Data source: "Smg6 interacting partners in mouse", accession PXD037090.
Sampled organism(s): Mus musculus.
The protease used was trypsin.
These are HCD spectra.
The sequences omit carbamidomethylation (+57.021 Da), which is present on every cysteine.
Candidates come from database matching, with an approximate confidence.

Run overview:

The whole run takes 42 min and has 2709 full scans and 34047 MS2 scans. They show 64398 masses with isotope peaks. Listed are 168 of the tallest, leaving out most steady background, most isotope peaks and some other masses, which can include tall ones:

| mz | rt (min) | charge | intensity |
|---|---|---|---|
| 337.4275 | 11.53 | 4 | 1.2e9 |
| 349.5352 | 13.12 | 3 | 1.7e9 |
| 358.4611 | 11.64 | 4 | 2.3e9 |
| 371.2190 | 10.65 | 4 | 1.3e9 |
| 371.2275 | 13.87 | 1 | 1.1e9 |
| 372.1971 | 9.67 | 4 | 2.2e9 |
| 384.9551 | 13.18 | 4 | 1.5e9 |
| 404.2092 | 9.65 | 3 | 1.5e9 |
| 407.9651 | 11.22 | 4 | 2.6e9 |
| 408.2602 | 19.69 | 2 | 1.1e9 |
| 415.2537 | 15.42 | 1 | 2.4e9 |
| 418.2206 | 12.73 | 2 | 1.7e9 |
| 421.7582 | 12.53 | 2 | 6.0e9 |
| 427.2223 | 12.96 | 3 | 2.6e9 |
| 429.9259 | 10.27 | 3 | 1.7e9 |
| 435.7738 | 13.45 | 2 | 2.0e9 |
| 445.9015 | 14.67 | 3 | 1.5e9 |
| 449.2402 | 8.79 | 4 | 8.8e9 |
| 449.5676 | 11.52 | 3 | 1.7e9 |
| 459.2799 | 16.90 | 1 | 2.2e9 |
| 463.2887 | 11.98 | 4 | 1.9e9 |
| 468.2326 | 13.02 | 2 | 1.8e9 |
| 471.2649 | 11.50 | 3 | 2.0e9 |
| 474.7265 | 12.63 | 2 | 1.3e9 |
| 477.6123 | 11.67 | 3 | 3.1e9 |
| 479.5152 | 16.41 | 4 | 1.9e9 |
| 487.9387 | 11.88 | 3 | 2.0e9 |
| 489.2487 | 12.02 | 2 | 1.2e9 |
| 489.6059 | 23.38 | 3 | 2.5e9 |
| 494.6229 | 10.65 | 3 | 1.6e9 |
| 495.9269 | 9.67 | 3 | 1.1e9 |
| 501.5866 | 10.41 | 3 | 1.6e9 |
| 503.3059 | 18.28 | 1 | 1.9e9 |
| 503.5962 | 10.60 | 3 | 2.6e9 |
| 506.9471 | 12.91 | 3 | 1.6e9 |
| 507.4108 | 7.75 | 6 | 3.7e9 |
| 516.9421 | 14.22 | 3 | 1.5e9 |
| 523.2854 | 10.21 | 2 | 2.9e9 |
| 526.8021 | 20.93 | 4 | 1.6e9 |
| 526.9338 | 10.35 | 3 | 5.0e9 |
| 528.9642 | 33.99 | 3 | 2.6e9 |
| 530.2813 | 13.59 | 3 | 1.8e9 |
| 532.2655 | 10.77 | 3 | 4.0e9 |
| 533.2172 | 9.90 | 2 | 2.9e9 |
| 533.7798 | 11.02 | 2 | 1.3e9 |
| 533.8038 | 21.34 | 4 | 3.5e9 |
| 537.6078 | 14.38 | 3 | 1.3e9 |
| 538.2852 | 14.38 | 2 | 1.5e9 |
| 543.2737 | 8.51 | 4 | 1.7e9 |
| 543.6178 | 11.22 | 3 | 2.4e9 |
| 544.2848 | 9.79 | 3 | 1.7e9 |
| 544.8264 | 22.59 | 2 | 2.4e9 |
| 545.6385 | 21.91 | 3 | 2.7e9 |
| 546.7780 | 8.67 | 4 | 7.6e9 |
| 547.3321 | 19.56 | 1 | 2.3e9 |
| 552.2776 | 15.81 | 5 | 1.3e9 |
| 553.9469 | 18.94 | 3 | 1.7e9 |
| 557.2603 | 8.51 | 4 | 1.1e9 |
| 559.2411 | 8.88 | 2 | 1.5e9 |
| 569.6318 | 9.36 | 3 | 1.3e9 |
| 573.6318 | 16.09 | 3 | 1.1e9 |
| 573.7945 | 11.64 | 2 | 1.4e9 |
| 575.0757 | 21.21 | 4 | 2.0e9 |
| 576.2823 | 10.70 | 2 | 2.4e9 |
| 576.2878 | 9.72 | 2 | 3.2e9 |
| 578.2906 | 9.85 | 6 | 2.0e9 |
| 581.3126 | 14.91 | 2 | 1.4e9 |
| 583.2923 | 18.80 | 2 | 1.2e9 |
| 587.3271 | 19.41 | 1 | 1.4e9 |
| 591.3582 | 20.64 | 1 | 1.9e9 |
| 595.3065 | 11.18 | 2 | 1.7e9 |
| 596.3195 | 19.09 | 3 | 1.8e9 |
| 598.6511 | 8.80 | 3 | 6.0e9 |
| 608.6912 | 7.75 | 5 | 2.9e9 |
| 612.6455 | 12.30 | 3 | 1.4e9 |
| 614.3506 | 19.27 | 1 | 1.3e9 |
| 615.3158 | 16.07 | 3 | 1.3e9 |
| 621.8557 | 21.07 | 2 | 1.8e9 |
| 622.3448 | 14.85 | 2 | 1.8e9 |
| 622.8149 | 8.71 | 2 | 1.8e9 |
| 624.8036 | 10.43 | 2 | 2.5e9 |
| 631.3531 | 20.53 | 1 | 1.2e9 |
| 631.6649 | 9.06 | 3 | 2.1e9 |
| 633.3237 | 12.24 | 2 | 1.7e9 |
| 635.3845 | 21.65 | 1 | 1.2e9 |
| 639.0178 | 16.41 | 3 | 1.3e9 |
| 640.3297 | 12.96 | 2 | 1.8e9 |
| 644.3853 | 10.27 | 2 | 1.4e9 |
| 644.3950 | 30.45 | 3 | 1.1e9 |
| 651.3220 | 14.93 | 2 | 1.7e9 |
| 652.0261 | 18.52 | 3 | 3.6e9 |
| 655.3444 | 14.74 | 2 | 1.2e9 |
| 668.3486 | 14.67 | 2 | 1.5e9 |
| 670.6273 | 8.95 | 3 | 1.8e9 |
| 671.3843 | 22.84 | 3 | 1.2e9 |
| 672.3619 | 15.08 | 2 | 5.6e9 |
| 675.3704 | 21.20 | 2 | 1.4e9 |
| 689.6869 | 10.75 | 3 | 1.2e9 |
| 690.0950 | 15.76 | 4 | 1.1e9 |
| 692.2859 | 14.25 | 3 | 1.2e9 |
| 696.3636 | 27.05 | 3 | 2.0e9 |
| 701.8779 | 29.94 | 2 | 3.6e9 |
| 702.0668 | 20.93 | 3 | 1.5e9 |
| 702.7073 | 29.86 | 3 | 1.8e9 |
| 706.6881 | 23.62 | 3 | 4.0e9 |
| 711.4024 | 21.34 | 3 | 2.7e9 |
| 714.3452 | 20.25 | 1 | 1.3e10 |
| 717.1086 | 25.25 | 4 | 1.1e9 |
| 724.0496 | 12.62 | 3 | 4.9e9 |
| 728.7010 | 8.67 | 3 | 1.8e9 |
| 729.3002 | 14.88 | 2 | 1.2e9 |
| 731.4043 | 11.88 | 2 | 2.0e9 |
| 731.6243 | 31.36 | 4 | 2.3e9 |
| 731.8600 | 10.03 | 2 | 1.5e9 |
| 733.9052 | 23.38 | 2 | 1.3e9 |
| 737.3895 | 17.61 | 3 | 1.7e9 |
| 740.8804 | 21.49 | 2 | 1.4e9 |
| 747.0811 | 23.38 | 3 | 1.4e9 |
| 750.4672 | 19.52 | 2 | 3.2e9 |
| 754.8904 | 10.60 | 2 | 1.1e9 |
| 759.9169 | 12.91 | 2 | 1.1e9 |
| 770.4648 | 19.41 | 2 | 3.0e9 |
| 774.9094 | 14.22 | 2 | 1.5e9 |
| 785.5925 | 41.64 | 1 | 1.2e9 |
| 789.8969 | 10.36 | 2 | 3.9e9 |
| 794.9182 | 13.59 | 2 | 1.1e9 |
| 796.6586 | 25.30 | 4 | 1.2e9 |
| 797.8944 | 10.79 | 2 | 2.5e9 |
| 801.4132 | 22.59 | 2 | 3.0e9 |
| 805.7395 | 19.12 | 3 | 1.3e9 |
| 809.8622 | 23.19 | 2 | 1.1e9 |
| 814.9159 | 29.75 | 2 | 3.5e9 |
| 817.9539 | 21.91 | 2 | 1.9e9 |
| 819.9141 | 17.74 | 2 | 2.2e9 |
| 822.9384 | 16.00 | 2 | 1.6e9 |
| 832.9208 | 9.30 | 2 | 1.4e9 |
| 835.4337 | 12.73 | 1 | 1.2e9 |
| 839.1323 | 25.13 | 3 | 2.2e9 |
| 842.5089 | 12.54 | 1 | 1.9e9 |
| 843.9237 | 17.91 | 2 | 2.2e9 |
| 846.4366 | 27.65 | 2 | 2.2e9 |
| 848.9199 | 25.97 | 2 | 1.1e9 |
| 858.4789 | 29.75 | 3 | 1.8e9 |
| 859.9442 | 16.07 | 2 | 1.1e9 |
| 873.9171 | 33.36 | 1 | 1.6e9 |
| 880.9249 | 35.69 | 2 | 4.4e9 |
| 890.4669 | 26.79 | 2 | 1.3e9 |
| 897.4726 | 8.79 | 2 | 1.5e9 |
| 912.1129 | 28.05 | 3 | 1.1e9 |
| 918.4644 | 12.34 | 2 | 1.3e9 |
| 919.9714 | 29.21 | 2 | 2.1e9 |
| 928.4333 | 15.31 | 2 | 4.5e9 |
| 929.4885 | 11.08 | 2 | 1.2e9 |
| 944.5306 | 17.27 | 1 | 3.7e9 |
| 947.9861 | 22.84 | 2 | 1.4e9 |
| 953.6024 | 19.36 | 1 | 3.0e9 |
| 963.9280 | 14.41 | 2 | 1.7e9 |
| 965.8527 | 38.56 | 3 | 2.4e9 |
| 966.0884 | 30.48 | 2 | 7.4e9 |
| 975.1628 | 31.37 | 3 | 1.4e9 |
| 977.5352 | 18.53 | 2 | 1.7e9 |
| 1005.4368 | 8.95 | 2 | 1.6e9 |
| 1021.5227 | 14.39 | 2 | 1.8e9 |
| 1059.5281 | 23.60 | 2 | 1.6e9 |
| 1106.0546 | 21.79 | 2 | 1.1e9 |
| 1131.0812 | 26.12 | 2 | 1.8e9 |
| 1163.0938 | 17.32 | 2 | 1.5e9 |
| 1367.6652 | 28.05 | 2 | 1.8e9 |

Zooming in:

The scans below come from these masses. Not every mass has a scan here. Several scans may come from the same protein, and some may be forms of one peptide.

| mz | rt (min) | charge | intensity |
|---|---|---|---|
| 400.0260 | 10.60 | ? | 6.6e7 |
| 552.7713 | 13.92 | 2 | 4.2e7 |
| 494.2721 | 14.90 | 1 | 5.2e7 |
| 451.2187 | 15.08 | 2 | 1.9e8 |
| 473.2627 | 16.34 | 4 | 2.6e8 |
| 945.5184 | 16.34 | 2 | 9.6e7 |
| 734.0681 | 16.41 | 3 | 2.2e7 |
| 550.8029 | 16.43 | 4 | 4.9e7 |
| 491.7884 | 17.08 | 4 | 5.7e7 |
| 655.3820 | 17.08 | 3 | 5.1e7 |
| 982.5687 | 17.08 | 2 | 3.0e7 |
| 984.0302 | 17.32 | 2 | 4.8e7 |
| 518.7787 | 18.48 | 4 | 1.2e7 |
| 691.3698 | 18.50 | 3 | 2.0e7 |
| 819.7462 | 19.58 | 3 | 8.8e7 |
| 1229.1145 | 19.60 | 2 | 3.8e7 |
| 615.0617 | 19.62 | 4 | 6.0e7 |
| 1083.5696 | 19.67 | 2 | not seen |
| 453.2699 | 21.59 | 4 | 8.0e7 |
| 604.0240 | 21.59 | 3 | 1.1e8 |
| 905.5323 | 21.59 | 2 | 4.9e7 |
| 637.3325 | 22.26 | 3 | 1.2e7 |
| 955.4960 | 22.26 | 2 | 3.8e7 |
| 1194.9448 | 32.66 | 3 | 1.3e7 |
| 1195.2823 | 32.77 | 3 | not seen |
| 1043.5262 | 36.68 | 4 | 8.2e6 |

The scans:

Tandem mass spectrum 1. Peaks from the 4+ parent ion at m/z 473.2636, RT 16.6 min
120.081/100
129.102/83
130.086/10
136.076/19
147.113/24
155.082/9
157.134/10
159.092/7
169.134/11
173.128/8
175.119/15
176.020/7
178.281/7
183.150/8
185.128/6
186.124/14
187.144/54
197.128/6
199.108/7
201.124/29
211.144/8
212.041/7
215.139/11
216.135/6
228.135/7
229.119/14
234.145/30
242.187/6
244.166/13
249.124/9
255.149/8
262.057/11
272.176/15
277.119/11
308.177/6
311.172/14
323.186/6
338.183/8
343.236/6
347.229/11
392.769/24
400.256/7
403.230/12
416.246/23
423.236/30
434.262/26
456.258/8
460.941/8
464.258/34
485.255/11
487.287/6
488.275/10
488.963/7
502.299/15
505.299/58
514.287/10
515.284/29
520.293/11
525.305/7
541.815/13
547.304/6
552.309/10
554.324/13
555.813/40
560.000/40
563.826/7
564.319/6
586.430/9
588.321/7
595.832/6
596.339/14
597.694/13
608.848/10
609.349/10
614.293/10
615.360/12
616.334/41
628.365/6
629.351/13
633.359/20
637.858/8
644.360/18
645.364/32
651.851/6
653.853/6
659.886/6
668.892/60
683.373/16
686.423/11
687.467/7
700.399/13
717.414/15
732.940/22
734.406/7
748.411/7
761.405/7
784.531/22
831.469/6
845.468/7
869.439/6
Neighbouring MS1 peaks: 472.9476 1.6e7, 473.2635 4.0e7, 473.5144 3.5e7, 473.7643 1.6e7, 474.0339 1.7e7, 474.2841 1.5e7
Peptide: KISADPAKVEAFQASLSK
Conf.: almost certain
Alternatives: nothing close
Protein: Phosphoglycerate kinase 2 (Pgk2, P09041)
Peaks accounted for: 147.113: y1, 234.145: y2, 347.229: y3, 434.262: y4, 505.299: y5, 633.359: y6, 403.230: y11^3, 242.187: b2, 400.256: b4, 515.284: b5, 683.373: b7, 520.293: b10^2, 555.813: b11^2, 629.351: b12^2, 129.102: y1-H2O, 130.086: y1-NH3, 216.135: y2-H2O, 487.287: y5-H2O, 488.275: y5-NH3, 616.334: y6-NH3, 308.177: y6-H2O^2, 547.304: b11-NH3^2, 525.305: int. PAKVE, 596.339: int. PAKVEA, 120.081: imm. F

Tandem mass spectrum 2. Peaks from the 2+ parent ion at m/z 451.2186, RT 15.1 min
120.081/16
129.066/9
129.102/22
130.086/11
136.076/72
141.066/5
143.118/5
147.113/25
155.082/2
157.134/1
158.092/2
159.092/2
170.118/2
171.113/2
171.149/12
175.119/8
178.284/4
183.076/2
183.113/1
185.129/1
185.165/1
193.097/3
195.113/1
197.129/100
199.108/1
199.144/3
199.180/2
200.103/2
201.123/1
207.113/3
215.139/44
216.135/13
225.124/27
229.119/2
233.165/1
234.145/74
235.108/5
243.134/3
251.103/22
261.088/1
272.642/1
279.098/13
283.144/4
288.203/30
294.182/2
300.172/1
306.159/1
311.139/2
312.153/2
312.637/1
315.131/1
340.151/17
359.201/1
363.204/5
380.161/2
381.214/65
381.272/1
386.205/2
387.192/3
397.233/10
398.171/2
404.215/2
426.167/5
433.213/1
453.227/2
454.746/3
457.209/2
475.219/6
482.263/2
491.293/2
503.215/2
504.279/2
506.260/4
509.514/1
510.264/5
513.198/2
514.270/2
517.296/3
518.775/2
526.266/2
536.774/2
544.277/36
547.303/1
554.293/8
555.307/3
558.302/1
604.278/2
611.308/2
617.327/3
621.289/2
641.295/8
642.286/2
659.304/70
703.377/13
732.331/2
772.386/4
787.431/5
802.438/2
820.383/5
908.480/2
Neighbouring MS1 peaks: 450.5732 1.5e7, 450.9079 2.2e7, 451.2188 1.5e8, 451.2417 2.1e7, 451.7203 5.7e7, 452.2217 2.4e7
Peptide: ELDYFSK
Conf.: almost certain
Alternatives: nothing close
Protein: Phosphoglycerate kinase 2 (Pgk2, P09041)
Peaks accounted for: 147.113: y1, 234.145: y2, 381.214: y3, 544.277: y4, 272.642: y4^2, 659.304: y5, 772.386: y6, 243.134: b2, 129.102: y1-H2O, 130.086: y1-NH3, 216.135: y2-H2O, 363.204: y3-H2O, 526.266: y4-H2O, 641.295: y5-H2O, 225.124: b2-H2O, 340.151: b3-H2O, 503.215: b4-H2O, 215.139: a2, 201.123: int. LD-CO, 207.113: int. FS-CO, 229.119: int. LD, 235.108: int. FS, 251.103: int. DY-CO, 279.098: int. DY, 283.144: int. YF-CO, 311.139: int. YF, 380.161: int. YFS-H2O, 398.171: int. YFS, 426.167: int. DYF, 513.198: int. DYFS, 120.081: imm. F, 136.076: imm. Y

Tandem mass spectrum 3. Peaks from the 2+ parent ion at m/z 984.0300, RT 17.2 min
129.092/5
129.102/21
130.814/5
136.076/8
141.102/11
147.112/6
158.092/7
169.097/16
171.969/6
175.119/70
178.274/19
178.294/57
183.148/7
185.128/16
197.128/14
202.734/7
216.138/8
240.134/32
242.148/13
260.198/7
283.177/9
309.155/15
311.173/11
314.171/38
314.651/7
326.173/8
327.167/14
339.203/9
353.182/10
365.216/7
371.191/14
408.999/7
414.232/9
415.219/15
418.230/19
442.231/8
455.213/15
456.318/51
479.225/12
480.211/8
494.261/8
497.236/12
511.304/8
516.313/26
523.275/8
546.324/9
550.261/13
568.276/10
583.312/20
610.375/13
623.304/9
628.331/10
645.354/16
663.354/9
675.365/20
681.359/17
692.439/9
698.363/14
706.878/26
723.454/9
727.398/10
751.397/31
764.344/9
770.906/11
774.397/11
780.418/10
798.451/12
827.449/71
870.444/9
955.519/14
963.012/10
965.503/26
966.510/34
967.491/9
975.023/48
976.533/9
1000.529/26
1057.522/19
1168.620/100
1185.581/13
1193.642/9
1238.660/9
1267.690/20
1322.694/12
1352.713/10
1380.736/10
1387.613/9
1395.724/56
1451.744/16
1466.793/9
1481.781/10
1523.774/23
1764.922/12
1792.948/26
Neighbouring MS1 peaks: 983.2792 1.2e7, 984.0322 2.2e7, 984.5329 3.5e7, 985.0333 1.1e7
Peptide: LAEIGAPIQGSREELVER
Conf.: highly likely
Alternatives: nothing close
Protein: Splicing factor 3B subunit 2 (Sf3b2, Q3UJB0)
Peaks accounted for: 175.119: y1, 516.313: y4, 645.354: y5, 774.397: y6, 706.878: y12^2, 770.906: y14^2, 827.449: y15^2, 185.128: b2, 314.171: b3, 1322.694: b13, 1451.744: b14, 1792.948: b17, 158.092: y1-NH3, 628.331: y5-NH3, 1057.522: y9-NH3, 1185.581: y10-NH3, 1395.724: y12-NH3, 698.363: y12-NH3^2, 1523.774: y14-NH3, 1764.922: y16-H2O, 975.023: p-H2O^2, 242.148: int. IGA, 339.203: int. PIQ, 371.191: int. AEIG

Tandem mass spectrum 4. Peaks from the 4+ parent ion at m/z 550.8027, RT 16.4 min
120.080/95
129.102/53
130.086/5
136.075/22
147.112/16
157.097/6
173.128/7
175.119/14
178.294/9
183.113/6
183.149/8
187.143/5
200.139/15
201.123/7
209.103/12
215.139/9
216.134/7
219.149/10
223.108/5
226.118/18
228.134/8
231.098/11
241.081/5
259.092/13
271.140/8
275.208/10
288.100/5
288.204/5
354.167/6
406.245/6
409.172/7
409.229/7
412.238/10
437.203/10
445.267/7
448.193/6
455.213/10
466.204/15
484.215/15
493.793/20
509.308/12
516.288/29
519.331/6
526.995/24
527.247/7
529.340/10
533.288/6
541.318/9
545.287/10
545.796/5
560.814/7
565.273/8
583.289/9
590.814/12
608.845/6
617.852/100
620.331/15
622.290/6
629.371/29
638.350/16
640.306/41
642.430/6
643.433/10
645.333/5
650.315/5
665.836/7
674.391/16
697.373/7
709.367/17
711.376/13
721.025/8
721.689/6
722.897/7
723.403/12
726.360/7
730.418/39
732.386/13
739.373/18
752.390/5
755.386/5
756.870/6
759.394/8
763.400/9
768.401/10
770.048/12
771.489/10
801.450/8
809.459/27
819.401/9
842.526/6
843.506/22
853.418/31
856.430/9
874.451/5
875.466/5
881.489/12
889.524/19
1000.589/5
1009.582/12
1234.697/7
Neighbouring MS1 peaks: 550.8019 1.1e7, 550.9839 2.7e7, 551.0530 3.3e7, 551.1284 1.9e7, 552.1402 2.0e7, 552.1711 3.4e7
Peptide: AHSSTVGVNLPQKASGFLMKK
Conf.: almost certain
Alternatives: nothing close
Protein: Phosphoglycerate kinase 2 (Pgk2, P09041)
Peaks accounted for: 147.112: y1, 275.208: y2, 406.245: y3, 519.331: y4, 881.489: y8, 1009.582: y9, 1234.697: y11, 617.852: y11^2, 412.238: y11^3, 674.391: y12^2, 809.459: y15^2, 209.103: b2, 484.215: b5, 583.289: b6, 640.306: b7, 739.373: b8, 853.418: b9, 129.102: y1-H2O, 130.086: y1-NH3, 560.814: y10-NH3^2, 608.845: y11-H2O^2, 722.897: y13-NH3^2, 466.204: b5-H2O, 565.273: b6-H2O, 622.290: b7-H2O, 759.394: b16-NH3^2, 711.376: a8, 271.140: int. GVN, 120.080: imm. F, 723.403: y13-NH3^2 isotope

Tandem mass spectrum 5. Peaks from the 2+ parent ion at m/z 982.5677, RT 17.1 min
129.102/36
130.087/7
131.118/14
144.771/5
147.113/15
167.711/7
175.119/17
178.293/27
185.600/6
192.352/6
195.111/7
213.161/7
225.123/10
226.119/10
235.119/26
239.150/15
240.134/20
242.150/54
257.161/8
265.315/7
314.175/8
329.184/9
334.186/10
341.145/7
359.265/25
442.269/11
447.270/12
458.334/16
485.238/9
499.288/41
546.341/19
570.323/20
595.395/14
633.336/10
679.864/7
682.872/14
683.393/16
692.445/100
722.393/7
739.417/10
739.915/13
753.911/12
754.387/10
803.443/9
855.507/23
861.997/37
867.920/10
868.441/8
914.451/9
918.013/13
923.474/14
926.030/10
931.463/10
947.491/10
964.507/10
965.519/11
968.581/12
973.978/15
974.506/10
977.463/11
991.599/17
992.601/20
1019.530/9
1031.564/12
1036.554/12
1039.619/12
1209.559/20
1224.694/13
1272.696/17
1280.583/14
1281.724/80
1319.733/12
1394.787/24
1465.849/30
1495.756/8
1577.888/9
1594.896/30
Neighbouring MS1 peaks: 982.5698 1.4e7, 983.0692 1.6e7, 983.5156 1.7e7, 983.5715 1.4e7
Peptide: IQKEALGGQALYPHVLVK
Conf.: almost certain
Alternatives: nothing close
Protein: Heterogeneous nuclear ribonucleoprotein U-like protein 1 (Hnrnpul1, Q8VDM6)
Peaks accounted for: 147.113: y1, 359.265: y3, 458.334: y4, 595.395: y5, 692.445: y6, 855.507: y7, 968.581: y8, 1039.619: y9, 1224.694: y11, 1281.724: y12, 1465.849: y14, 1594.896: y15, 861.997: y16^2, 926.030: y17^2, 242.150: b2, 499.288: b4, 570.323: b5, 1272.696: b12, 753.911: b14^2, 803.443: b15^2, 129.102: y1-H2O, 130.087: y1-NH3, 225.123: b2-NH3, 213.161: int. VL, 235.119: int. PH, 257.161: int. QK, 329.184: int. KEA, 334.186: int. PHV, 442.269: int. KEAL, 447.270: int. PHVL, 546.341: int. PHVLV

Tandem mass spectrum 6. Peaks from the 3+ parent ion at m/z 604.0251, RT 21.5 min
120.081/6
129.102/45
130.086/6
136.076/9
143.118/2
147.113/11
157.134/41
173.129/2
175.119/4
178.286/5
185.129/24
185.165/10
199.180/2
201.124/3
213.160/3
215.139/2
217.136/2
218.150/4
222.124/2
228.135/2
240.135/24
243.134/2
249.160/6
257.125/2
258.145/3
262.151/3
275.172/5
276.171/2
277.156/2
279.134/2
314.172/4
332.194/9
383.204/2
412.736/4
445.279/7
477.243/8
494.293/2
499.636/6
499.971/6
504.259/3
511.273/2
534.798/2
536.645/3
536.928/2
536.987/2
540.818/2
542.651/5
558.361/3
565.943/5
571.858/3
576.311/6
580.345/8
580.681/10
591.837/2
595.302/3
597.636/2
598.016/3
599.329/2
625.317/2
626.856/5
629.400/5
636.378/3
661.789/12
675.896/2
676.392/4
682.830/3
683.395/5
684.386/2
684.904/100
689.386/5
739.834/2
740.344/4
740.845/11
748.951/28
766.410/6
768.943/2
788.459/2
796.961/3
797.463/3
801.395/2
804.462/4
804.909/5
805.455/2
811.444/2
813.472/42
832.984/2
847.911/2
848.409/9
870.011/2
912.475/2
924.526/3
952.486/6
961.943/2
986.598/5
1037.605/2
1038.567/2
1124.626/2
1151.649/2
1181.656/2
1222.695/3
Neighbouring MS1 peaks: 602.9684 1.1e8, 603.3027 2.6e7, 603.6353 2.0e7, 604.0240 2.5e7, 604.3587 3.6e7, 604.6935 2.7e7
Peptide: ALEKPERPFLAILGGAK
Conf.: almost certain
Alternatives: nothing close
Protein: Phosphoglycerate kinase 2 (Pgk2, P09041)
Peaks accounted for: 147.113: y1, 218.150: y2, 275.172: y3, 332.194: y4, 445.279: y5, 558.361: y6, 629.400: y7, 986.598: y10, 571.858: y11^2, 636.378: y12^2, 684.904: y13^2, 748.951: y14^2, 499.636: y14^3, 813.472: y15^2, 542.651: y15^3, 870.011: y16^2, 580.345: y16^3, 185.129: b2, 314.172: b3, 412.736: b7^2, 534.798: b9^2, 626.856: b11^2, 683.395: b12^2, 796.961: b15^2, 129.102: y1-H2O, 130.086: y1-NH3, 201.124: y2-NH3, 258.145: y3-NH3, 675.896: y13-H2O^2, 676.392: y13-NH3^2, 804.462: y15-H2O^2, 157.134: a2, 598.016: p-H2O^3, 215.139: int. LE-CO, 228.135: int. LGG, 243.134: int. LE, 383.204: int. PER, 120.081: imm. F, 499.971: y14^3 isotope, 580.681: y16^3 isotope, 797.463: b15^2 isotope
Apparently also in the isolation window: LDKGQIQEIVLVGGSTR (3+), giving 175.119: y1, 477.243: y5, 576.311: y6, 788.459: y8, 912.475: b8, 1124.626: b10

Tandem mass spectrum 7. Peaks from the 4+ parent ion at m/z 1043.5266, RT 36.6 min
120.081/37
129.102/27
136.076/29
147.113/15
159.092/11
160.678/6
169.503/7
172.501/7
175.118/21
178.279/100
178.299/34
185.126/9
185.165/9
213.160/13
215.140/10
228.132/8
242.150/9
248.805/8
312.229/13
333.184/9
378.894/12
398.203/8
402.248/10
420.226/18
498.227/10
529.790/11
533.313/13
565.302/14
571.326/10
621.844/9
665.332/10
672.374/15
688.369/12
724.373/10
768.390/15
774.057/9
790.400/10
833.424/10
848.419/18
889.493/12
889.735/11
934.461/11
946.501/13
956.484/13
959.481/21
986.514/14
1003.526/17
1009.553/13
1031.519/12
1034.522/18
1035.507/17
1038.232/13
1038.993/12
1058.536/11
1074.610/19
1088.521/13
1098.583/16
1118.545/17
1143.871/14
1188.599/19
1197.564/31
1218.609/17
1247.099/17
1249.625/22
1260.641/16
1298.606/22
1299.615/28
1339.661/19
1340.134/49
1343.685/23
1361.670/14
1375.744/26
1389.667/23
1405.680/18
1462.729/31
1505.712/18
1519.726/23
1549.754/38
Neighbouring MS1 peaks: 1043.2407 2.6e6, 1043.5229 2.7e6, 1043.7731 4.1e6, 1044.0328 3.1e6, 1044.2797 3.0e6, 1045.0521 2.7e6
Peptide: TPVHSAAPSPIALTPGKEGSAMFAGFEGTTEEINEILSWK
Conf.: highly likely
Alternatives: nothing close
Protein: MSL complex subunit 3B (Msl3b, G3X992)
Peaks accounted for: 147.113: y1, 420.226: y3, 533.313: y4, 889.493: y7, 1260.641: y10, 1361.670: y11, 1462.729: y12, 848.419: b9, 529.790: b11^2, 565.302: b12^2, 621.844: b13^2, 672.374: b14^2, 1188.599: b25^2, 1405.680: b29^2, 129.102: y1-H2O, 1343.685: y11-H2O, 120.081: imm. F, 159.092: imm. W

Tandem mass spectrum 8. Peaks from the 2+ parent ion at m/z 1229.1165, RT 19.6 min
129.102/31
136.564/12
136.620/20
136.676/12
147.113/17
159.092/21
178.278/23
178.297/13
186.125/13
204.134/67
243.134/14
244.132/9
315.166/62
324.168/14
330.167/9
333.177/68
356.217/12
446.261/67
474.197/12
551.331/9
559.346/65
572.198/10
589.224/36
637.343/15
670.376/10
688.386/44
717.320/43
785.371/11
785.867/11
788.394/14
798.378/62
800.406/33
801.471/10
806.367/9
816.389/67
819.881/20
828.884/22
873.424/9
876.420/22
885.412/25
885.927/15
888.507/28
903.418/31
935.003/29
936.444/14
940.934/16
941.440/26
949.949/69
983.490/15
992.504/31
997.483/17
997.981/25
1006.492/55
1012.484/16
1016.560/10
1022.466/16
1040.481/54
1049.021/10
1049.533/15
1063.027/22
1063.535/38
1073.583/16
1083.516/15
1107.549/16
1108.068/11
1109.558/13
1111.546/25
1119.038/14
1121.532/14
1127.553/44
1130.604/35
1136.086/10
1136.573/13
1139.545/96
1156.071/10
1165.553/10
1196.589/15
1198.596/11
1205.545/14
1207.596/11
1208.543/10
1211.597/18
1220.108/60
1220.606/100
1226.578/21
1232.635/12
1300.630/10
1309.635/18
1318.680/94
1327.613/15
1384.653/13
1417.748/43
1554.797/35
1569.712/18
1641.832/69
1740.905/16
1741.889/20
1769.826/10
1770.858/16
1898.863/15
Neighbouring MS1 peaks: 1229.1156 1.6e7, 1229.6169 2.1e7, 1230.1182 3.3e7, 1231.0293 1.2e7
Peptide: WGTEDKVSHVSTGGGASLELLEGK
Conf.: almost certain
Alternatives: nothing close
Protein: Phosphoglycerate kinase 2 (Pgk2, P09041)
Peaks accounted for: 147.113: y1, 204.134: y2, 333.177: y3, 446.261: y4, 559.346: y5, 688.386: y6, 801.471: y7, 888.507: y8, 1016.560: y10, 1073.583: y11, 1130.604: y12, 1318.680: y14, 1417.748: y15, 1554.797: y16, 1641.832: y17, 1740.905: y18, 935.003: y19^2, 992.504: y20^2, 1107.549: y22^2, 1136.086: y23^2, 474.197: b4, 589.224: b5, 717.320: b6, 816.389: b7, 903.418: b8, 1040.481: b9, 1139.545: b10, 1226.578: b11, 1327.613: b12, 1384.653: b13, 1569.712: b16, 785.371: b16^2, 828.884: b17^2, 1769.826: b18, 885.412: b18^2, 1898.863: b19, 949.949: b19^2, 1006.492: b20^2, 1063.027: b21^2, 1127.553: b22^2, 1156.071: b23^2, 129.102: y1-H2O, 186.125: y2-H2O, 315.166: y3-H2O, 670.376: y6-H2O, 798.378: b7-H2O, 1022.466: b9-H2O, 1121.532: b10-H2O, 819.881: b17-H2O^2, 876.420: b18-H2O^2, 940.934: b19-H2O^2, 941.440: b19-NH3^2, 997.483: b20-H2O^2, 997.981: b20-NH3^2, 1119.038: b22-NH3^2, 788.394: a7, 1012.484: a9, 1111.546: a10, 1220.108: p-H2O^2, 1220.606: p-NH3^2, 243.134: int. LE, 324.168: int. VSH, 330.167: int. SLE, 356.217: int. LEL, 159.092: imm. W, 785.867: b16^2 isotope, 1063.535: b21^2 isotope

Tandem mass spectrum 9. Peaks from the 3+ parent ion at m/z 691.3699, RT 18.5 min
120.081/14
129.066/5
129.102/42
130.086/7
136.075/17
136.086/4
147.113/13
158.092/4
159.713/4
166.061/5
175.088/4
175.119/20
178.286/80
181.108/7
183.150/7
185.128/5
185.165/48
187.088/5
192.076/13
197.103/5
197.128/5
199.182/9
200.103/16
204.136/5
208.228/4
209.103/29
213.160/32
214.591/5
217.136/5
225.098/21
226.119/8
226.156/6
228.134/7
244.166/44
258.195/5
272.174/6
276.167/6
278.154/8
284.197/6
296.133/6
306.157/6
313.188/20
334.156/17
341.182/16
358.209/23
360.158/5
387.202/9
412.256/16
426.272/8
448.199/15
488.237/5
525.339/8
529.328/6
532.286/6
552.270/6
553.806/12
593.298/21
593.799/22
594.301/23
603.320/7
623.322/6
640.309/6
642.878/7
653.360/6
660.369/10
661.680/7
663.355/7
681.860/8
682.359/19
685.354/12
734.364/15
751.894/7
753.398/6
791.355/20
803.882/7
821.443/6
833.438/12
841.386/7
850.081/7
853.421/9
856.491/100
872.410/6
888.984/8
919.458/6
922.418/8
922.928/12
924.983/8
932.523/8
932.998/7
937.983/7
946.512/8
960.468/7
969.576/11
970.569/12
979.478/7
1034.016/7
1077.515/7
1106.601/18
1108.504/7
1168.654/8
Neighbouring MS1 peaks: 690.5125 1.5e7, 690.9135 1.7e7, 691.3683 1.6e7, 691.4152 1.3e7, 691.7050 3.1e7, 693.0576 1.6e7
Relative to scan 4, this peptide measures about 128.09 Da lighter. Shared peaks include that scan's b2, b7, b9 and y1. Shifted by that mass, divided by the ion's charge: scan 4's y3 to 278.154 (y2 here), y8 to 753.398 (y7 here), y11 to 1106.601 (y10 here), y11^2 to 553.806 (y10^2 here).
Peptide: AHSSTVGVNLPQKASGFLMK
Conf.: almost certain
Alternatives: nothing close
Protein: Phosphoglycerate kinase 2 (Pgk2, P09041)
Peaks accounted for: 147.113: y1, 278.154: y2, 682.359: y6, 753.398: y7, 1106.601: y10, 553.806: y10^2, 888.984: y17^2, 209.103: b2, 296.133: b3, 640.309: b7, 853.421: b9, 532.286: b11^2, 660.369: b13^2, 129.102: y1-H2O, 130.086: y1-NH3, 181.108: a2, 685.354: p-H2O^3, 120.081: imm. F

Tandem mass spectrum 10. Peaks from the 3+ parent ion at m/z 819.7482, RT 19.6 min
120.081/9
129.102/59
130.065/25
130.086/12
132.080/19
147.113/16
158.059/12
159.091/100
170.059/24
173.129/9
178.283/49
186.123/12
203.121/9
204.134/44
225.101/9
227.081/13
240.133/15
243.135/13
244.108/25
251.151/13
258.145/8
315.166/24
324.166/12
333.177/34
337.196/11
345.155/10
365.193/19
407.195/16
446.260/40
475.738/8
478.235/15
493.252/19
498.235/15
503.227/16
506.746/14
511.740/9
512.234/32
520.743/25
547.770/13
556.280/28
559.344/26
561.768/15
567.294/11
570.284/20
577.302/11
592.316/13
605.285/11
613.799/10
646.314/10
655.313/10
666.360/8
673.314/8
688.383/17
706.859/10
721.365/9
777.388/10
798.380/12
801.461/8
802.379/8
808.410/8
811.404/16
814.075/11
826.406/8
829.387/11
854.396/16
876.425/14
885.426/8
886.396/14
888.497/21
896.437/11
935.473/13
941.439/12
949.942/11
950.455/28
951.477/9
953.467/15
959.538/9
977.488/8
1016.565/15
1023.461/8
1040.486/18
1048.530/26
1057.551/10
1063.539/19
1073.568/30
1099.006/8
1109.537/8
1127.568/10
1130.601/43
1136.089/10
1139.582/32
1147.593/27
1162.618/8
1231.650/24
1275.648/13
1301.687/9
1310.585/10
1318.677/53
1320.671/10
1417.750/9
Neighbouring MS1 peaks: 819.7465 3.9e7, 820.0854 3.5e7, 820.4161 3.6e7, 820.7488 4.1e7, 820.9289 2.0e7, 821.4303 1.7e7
Same neutral mass as scan 8, in a different charge state and at about the same time. The peaks in common include scan 8's y7, y8, y10, y11, y12, y14, y15 and y23^2.
Peptide: WGTEDKVSHVSTGGGASLELLEGK
Conf.: almost certain
Alternatives: nothing close
Protein: Phosphoglycerate kinase 2 (Pgk2, P09041)
Peaks accounted for: 147.113: y1, 204.134: y2, 333.177: y3, 446.260: y4, 559.344: y5, 688.383: y6, 801.461: y7, 888.497: y8, 959.538: y9, 1016.565: y10, 1073.568: y11, 1130.601: y12, 1231.650: y13, 1318.677: y14, 1417.750: y15, 1136.089: y23^2, 244.108: b2, 345.155: b3, 1040.486: b9, 520.743: b9^2, 570.284: b10^2, 613.799: b11^2, 885.426: b18^2, 949.942: b19^2, 129.102: y1-H2O, 130.086: y1-NH3, 186.123: y2-H2O, 315.166: y3-H2O, 1048.530: y21-NH3^2, 798.380: b7-H2O, 886.396: b8-NH3, 1023.461: b9-NH3, 511.740: b9-H2O^2, 512.234: b9-NH3^2, 561.768: b10-NH3^2, 605.285: b11-NH3^2, 1310.585: b12-NH3, 655.313: b12-H2O^2, 876.425: b18-H2O^2, 941.439: b19-NH3^2, 814.075: p-NH3^3, 243.135: int. LE, 324.166: int. VSH, 159.091: imm. W
Apparently also in the isolation window: GLGHQVATDALVAMEK (2+), giving 365.193: b4, 407.195: y3, 478.235: y4, 493.252: b5, 577.302: y5, 592.316: b6, 977.488: y9, 1147.593: y11, 1162.618: b12

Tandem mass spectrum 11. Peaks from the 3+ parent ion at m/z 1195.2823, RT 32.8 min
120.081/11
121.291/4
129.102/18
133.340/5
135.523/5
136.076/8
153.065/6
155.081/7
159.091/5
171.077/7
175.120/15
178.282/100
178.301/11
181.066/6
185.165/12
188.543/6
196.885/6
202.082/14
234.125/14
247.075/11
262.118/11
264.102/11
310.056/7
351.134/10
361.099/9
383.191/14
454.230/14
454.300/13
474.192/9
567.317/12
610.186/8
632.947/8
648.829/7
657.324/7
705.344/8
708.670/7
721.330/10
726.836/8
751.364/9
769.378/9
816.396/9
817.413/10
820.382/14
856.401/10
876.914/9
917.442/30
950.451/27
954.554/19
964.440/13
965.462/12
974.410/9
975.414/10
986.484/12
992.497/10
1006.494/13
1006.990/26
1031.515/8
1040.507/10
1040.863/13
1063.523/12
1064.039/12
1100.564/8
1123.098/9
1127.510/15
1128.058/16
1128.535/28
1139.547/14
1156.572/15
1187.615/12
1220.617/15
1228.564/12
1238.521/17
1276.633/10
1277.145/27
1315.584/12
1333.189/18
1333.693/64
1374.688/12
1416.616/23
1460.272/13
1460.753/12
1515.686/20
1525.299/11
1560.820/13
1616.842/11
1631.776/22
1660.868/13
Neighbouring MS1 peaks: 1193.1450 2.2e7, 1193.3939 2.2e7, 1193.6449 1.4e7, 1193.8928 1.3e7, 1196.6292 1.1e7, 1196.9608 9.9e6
Peptide: WGTEDKVSHVSTGGGASLELLEGKILPGVEALSNM at M+2
Conf.: highly likely
Alternatives: nothing close
Protein: Phosphoglycerate kinase 2 (Pgk2, P09041)
Peaks accounted for: 264.102: y2, 351.134: y3, 820.382: y8, 917.442: y9, 474.192: b4, 816.396: b7, 1139.547: b10, 721.330: b14^2, 1006.494: b20^2, 1276.633: b25^2, 1333.189: b26^2, 247.075: y2-NH3, 1374.688: y28-H2O^2, 1660.868: y33-H2O^2, 876.914: b18-NH3^2, 159.091: imm. W, 1006.990: b20^2 isotope, 1277.145: b25^2 isotope, 1333.693: b26^2 isotope

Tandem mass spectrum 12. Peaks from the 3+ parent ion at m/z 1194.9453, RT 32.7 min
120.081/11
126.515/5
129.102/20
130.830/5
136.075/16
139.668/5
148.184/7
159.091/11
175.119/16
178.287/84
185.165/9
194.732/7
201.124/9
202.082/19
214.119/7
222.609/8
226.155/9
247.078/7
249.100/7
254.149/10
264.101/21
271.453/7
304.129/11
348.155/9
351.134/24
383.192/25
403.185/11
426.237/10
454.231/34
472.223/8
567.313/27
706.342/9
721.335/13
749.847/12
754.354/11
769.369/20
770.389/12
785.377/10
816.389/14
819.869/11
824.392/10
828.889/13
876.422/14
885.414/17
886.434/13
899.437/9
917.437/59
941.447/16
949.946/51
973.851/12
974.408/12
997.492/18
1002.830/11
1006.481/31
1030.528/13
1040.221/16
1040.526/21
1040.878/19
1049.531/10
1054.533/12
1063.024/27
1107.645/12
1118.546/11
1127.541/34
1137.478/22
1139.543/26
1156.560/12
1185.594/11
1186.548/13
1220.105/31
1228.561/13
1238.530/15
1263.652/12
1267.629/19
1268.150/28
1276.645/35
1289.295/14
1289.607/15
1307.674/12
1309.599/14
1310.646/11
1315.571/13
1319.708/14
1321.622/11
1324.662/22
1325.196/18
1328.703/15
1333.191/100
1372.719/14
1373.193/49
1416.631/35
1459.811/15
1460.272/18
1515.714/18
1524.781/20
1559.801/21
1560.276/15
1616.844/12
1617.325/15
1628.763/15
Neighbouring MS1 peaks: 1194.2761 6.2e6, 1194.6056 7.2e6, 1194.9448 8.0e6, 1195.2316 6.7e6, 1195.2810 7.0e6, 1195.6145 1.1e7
Peptide: WGTEDKVSHVSTGGGASLELLEGKILPGVEALSNM at M+1
Conf.: almost certain
Alternatives: nothing close
Protein: Phosphoglycerate kinase 2 (Pgk2, P09041)
Peaks accounted for: 264.101: y2, 351.134: y3, 917.437: y9, 1030.528: y10, 1328.703: y13, 816.389: b7, 1139.543: b10, 721.335: b14^2, 749.847: b15^2, 785.377: b16^2, 828.889: b17^2, 885.414: b18^2, 949.946: b19^2, 1006.481: b20^2, 1063.024: b21^2, 1127.541: b22^2, 1220.105: b24^2, 1276.645: b25^2, 1333.191: b26^2, 1559.801: b31^2, 247.078: y2-NH3, 899.437: y9-H2O, 1309.599: b12-H2O, 819.869: b17-H2O^2, 876.422: b18-H2O^2, 941.447: b19-NH3^2, 997.492: b20-H2O^2, 1054.533: b21-NH3^2, 1118.546: b22-H2O^2, 1267.629: b25-H2O^2, 1268.150: b25-NH3^2, 1324.662: b26-NH3^2, 1372.719: b27-H2O^2, 1373.193: b27-NH3^2, 201.124: int. SL, 202.082: int. SN, 254.149: int. PGV, 383.192: int. PGVE, 454.231: int. PGVEA, 567.313: int. PGVEAL, 159.091: imm. W

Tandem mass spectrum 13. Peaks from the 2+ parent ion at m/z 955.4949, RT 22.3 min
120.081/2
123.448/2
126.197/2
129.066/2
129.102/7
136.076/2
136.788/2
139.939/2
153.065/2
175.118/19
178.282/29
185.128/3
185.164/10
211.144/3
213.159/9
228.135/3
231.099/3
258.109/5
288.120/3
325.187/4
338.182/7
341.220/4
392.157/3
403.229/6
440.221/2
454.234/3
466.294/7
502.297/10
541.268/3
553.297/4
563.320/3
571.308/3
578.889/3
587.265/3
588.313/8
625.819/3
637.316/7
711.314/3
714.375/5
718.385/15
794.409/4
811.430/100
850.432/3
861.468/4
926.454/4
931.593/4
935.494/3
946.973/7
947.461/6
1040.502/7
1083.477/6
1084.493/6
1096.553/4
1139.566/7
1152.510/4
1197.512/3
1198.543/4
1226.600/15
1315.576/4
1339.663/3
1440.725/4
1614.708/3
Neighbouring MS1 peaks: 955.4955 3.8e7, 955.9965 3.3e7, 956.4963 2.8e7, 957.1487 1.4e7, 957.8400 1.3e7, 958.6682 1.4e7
Peptide: VLAGETLSVNDPPDVLDR
Conf.: almost certain
Alternatives: nothing close
Protein: Interleukin enhancer-binding factor 3 (Ilf3, Q9Z1X4)
Peaks accounted for: 175.118: y1, 403.229: y3, 502.297: y4, 714.375: y6, 811.430: y7, 926.454: y8, 1040.502: y9, 1139.566: y10, 1226.600: y11, 1440.725: y13, 213.159: b2, 341.220: b4, 571.308: b6, 794.409: y7-NH3, 553.297: b6-H2O, 185.164: a2, 946.973: p-NH3^2, 129.066: int. AG, 185.128: int. LA, 258.109: int. AGE, 288.120: int. GET, 637.316: int. PPDVLD

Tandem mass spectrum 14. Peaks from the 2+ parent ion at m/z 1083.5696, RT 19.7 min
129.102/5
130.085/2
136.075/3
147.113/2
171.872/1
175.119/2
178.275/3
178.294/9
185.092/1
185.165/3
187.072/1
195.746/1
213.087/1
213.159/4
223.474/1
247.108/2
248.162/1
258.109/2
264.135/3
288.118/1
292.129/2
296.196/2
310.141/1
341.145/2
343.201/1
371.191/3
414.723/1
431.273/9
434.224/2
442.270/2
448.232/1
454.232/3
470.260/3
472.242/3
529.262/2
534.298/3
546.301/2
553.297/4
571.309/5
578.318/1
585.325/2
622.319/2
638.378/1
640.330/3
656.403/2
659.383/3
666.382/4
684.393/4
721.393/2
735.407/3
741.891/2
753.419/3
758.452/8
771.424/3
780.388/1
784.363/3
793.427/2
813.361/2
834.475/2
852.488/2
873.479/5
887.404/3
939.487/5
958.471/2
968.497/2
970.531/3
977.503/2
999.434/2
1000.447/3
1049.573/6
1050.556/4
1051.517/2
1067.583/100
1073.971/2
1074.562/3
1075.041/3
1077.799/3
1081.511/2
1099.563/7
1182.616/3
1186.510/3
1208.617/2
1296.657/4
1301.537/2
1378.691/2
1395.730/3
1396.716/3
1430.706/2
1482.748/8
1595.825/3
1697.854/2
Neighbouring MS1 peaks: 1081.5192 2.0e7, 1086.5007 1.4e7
Compared with scan 13, the neutral mass is about 256.15 Da heavier. Recurring here: that scan's b2 and b6. Shifted by that mass: scan 13's y1 to 431.273 (y3 here), y3 to 659.383 (y5 here), y4 to 758.452 (y6 here), y6 to 970.531 (y8 here), y7 to 1067.583 (y9 here).
Peptide: VLAGETLSVNDPPDVLDRQK
Conf.: almost certain
Alternatives: nothing close
Protein: Interleukin enhancer-binding factor 3 (Ilf3, Q9Z1X4)
Peaks accounted for: 147.113: y1, 431.273: y3, 546.301: y4, 659.383: y5, 758.452: y6, 873.479: y7, 970.531: y8, 1067.583: y9, 1182.616: y10, 1296.657: y11, 1395.730: y12, 1482.748: y13, 1595.825: y14, 977.503: y18^2, 213.159: b2, 470.260: b5, 571.309: b6, 684.393: b7, 771.424: b8, 1099.563: b11, 129.102: y1-H2O, 130.085: y1-NH3, 1049.573: y9-H2O, 1050.556: y9-NH3, 1378.691: y12-NH3, 968.497: y18-H2O^2, 553.297: b6-H2O, 666.382: b7-H2O, 753.419: b8-H2O, 852.488: b9-H2O, 185.165: a2, 656.403: a7, 1074.562: p-H2O^2, 185.092: int. DP-CO, 187.072: int. GE, 213.087: int. DP, 258.109: int. AGE, 288.118: int. GET, 310.141: int. DPP, 371.191: int. LAGE

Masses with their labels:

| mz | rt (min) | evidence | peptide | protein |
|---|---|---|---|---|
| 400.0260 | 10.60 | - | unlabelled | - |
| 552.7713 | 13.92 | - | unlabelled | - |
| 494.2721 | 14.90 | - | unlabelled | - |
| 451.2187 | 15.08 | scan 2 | ELDYFSK | Pgk2 |
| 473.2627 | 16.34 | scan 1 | KISADPAKVEAFQASLSK | Pgk2 |
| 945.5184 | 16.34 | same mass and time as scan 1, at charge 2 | KISADPAKVEAFQASLSK | Pgk2 |
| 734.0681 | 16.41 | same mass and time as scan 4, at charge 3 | AHSSTVGVNLPQKASGFLMKK | Pgk2 |
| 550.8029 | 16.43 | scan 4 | AHSSTVGVNLPQKASGFLMKK | Pgk2 |
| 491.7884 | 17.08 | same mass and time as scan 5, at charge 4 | IQKEALGGQALYPHVLVK | Hnrnpul1 |
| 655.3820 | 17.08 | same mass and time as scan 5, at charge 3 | IQKEALGGQALYPHVLVK | Hnrnpul1 |
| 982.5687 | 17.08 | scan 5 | IQKEALGGQALYPHVLVK | Hnrnpul1 |
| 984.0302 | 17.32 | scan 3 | LAEIGAPIQGSREELVER | Sf3b2 |
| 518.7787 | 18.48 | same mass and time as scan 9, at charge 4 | AHSSTVGVNLPQKASGFLMK | Pgk2 |
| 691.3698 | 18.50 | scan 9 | AHSSTVGVNLPQKASGFLMK | Pgk2 |
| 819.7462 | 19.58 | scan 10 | WGTEDKVSHVSTGGGASLELLEGK | Pgk2 |
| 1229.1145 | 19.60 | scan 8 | WGTEDKVSHVSTGGGASLELLEGK | Pgk2 |
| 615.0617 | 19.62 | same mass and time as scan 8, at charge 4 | WGTEDKVSHVSTGGGASLELLEGK | Pgk2 |
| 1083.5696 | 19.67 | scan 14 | VLAGETLSVNDPPDVLDRQK | Ilf3 |
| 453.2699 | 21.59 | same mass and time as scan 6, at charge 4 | ALEKPERPFLAILGGAK | Pgk2 |
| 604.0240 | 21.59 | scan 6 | ALEKPERPFLAILGGAK | Pgk2 |
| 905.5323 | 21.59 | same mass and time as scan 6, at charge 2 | ALEKPERPFLAILGGAK | Pgk2 |
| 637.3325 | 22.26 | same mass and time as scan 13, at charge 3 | VLAGETLSVNDPPDVLDR | Ilf3 |
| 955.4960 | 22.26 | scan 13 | VLAGETLSVNDPPDVLDR | Ilf3 |
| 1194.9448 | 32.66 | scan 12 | WGTEDKVSHVSTGGGASLELLEGKILPGVEALSNM at M+1 | Pgk2 |
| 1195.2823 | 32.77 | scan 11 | WGTEDKVSHVSTGGGASLELLEGKILPGVEALSNM at M+2 | Pgk2 |
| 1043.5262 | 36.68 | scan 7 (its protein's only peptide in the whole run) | TPVHSAAPSPIALTPGKEGSAMFAGFEGTTEEINEILSWK | Msl3b (rests on one peptide) |

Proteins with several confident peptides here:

- Scans 1, 2, 4, 6, 8, 9, 10, 11 and 12: 7 peptides of Phosphoglycerate kinase 2 (Pgk2, P09041). These scans cover residues 139-156, 172-216 and 383-417 of its 417 residues.
- Scans 13 and 14: 2 peptides of Interleukin enhancer-binding factor 3 (Ilf3, Q9Z1X4). These scans cover residues 183-202 of its 898 residues.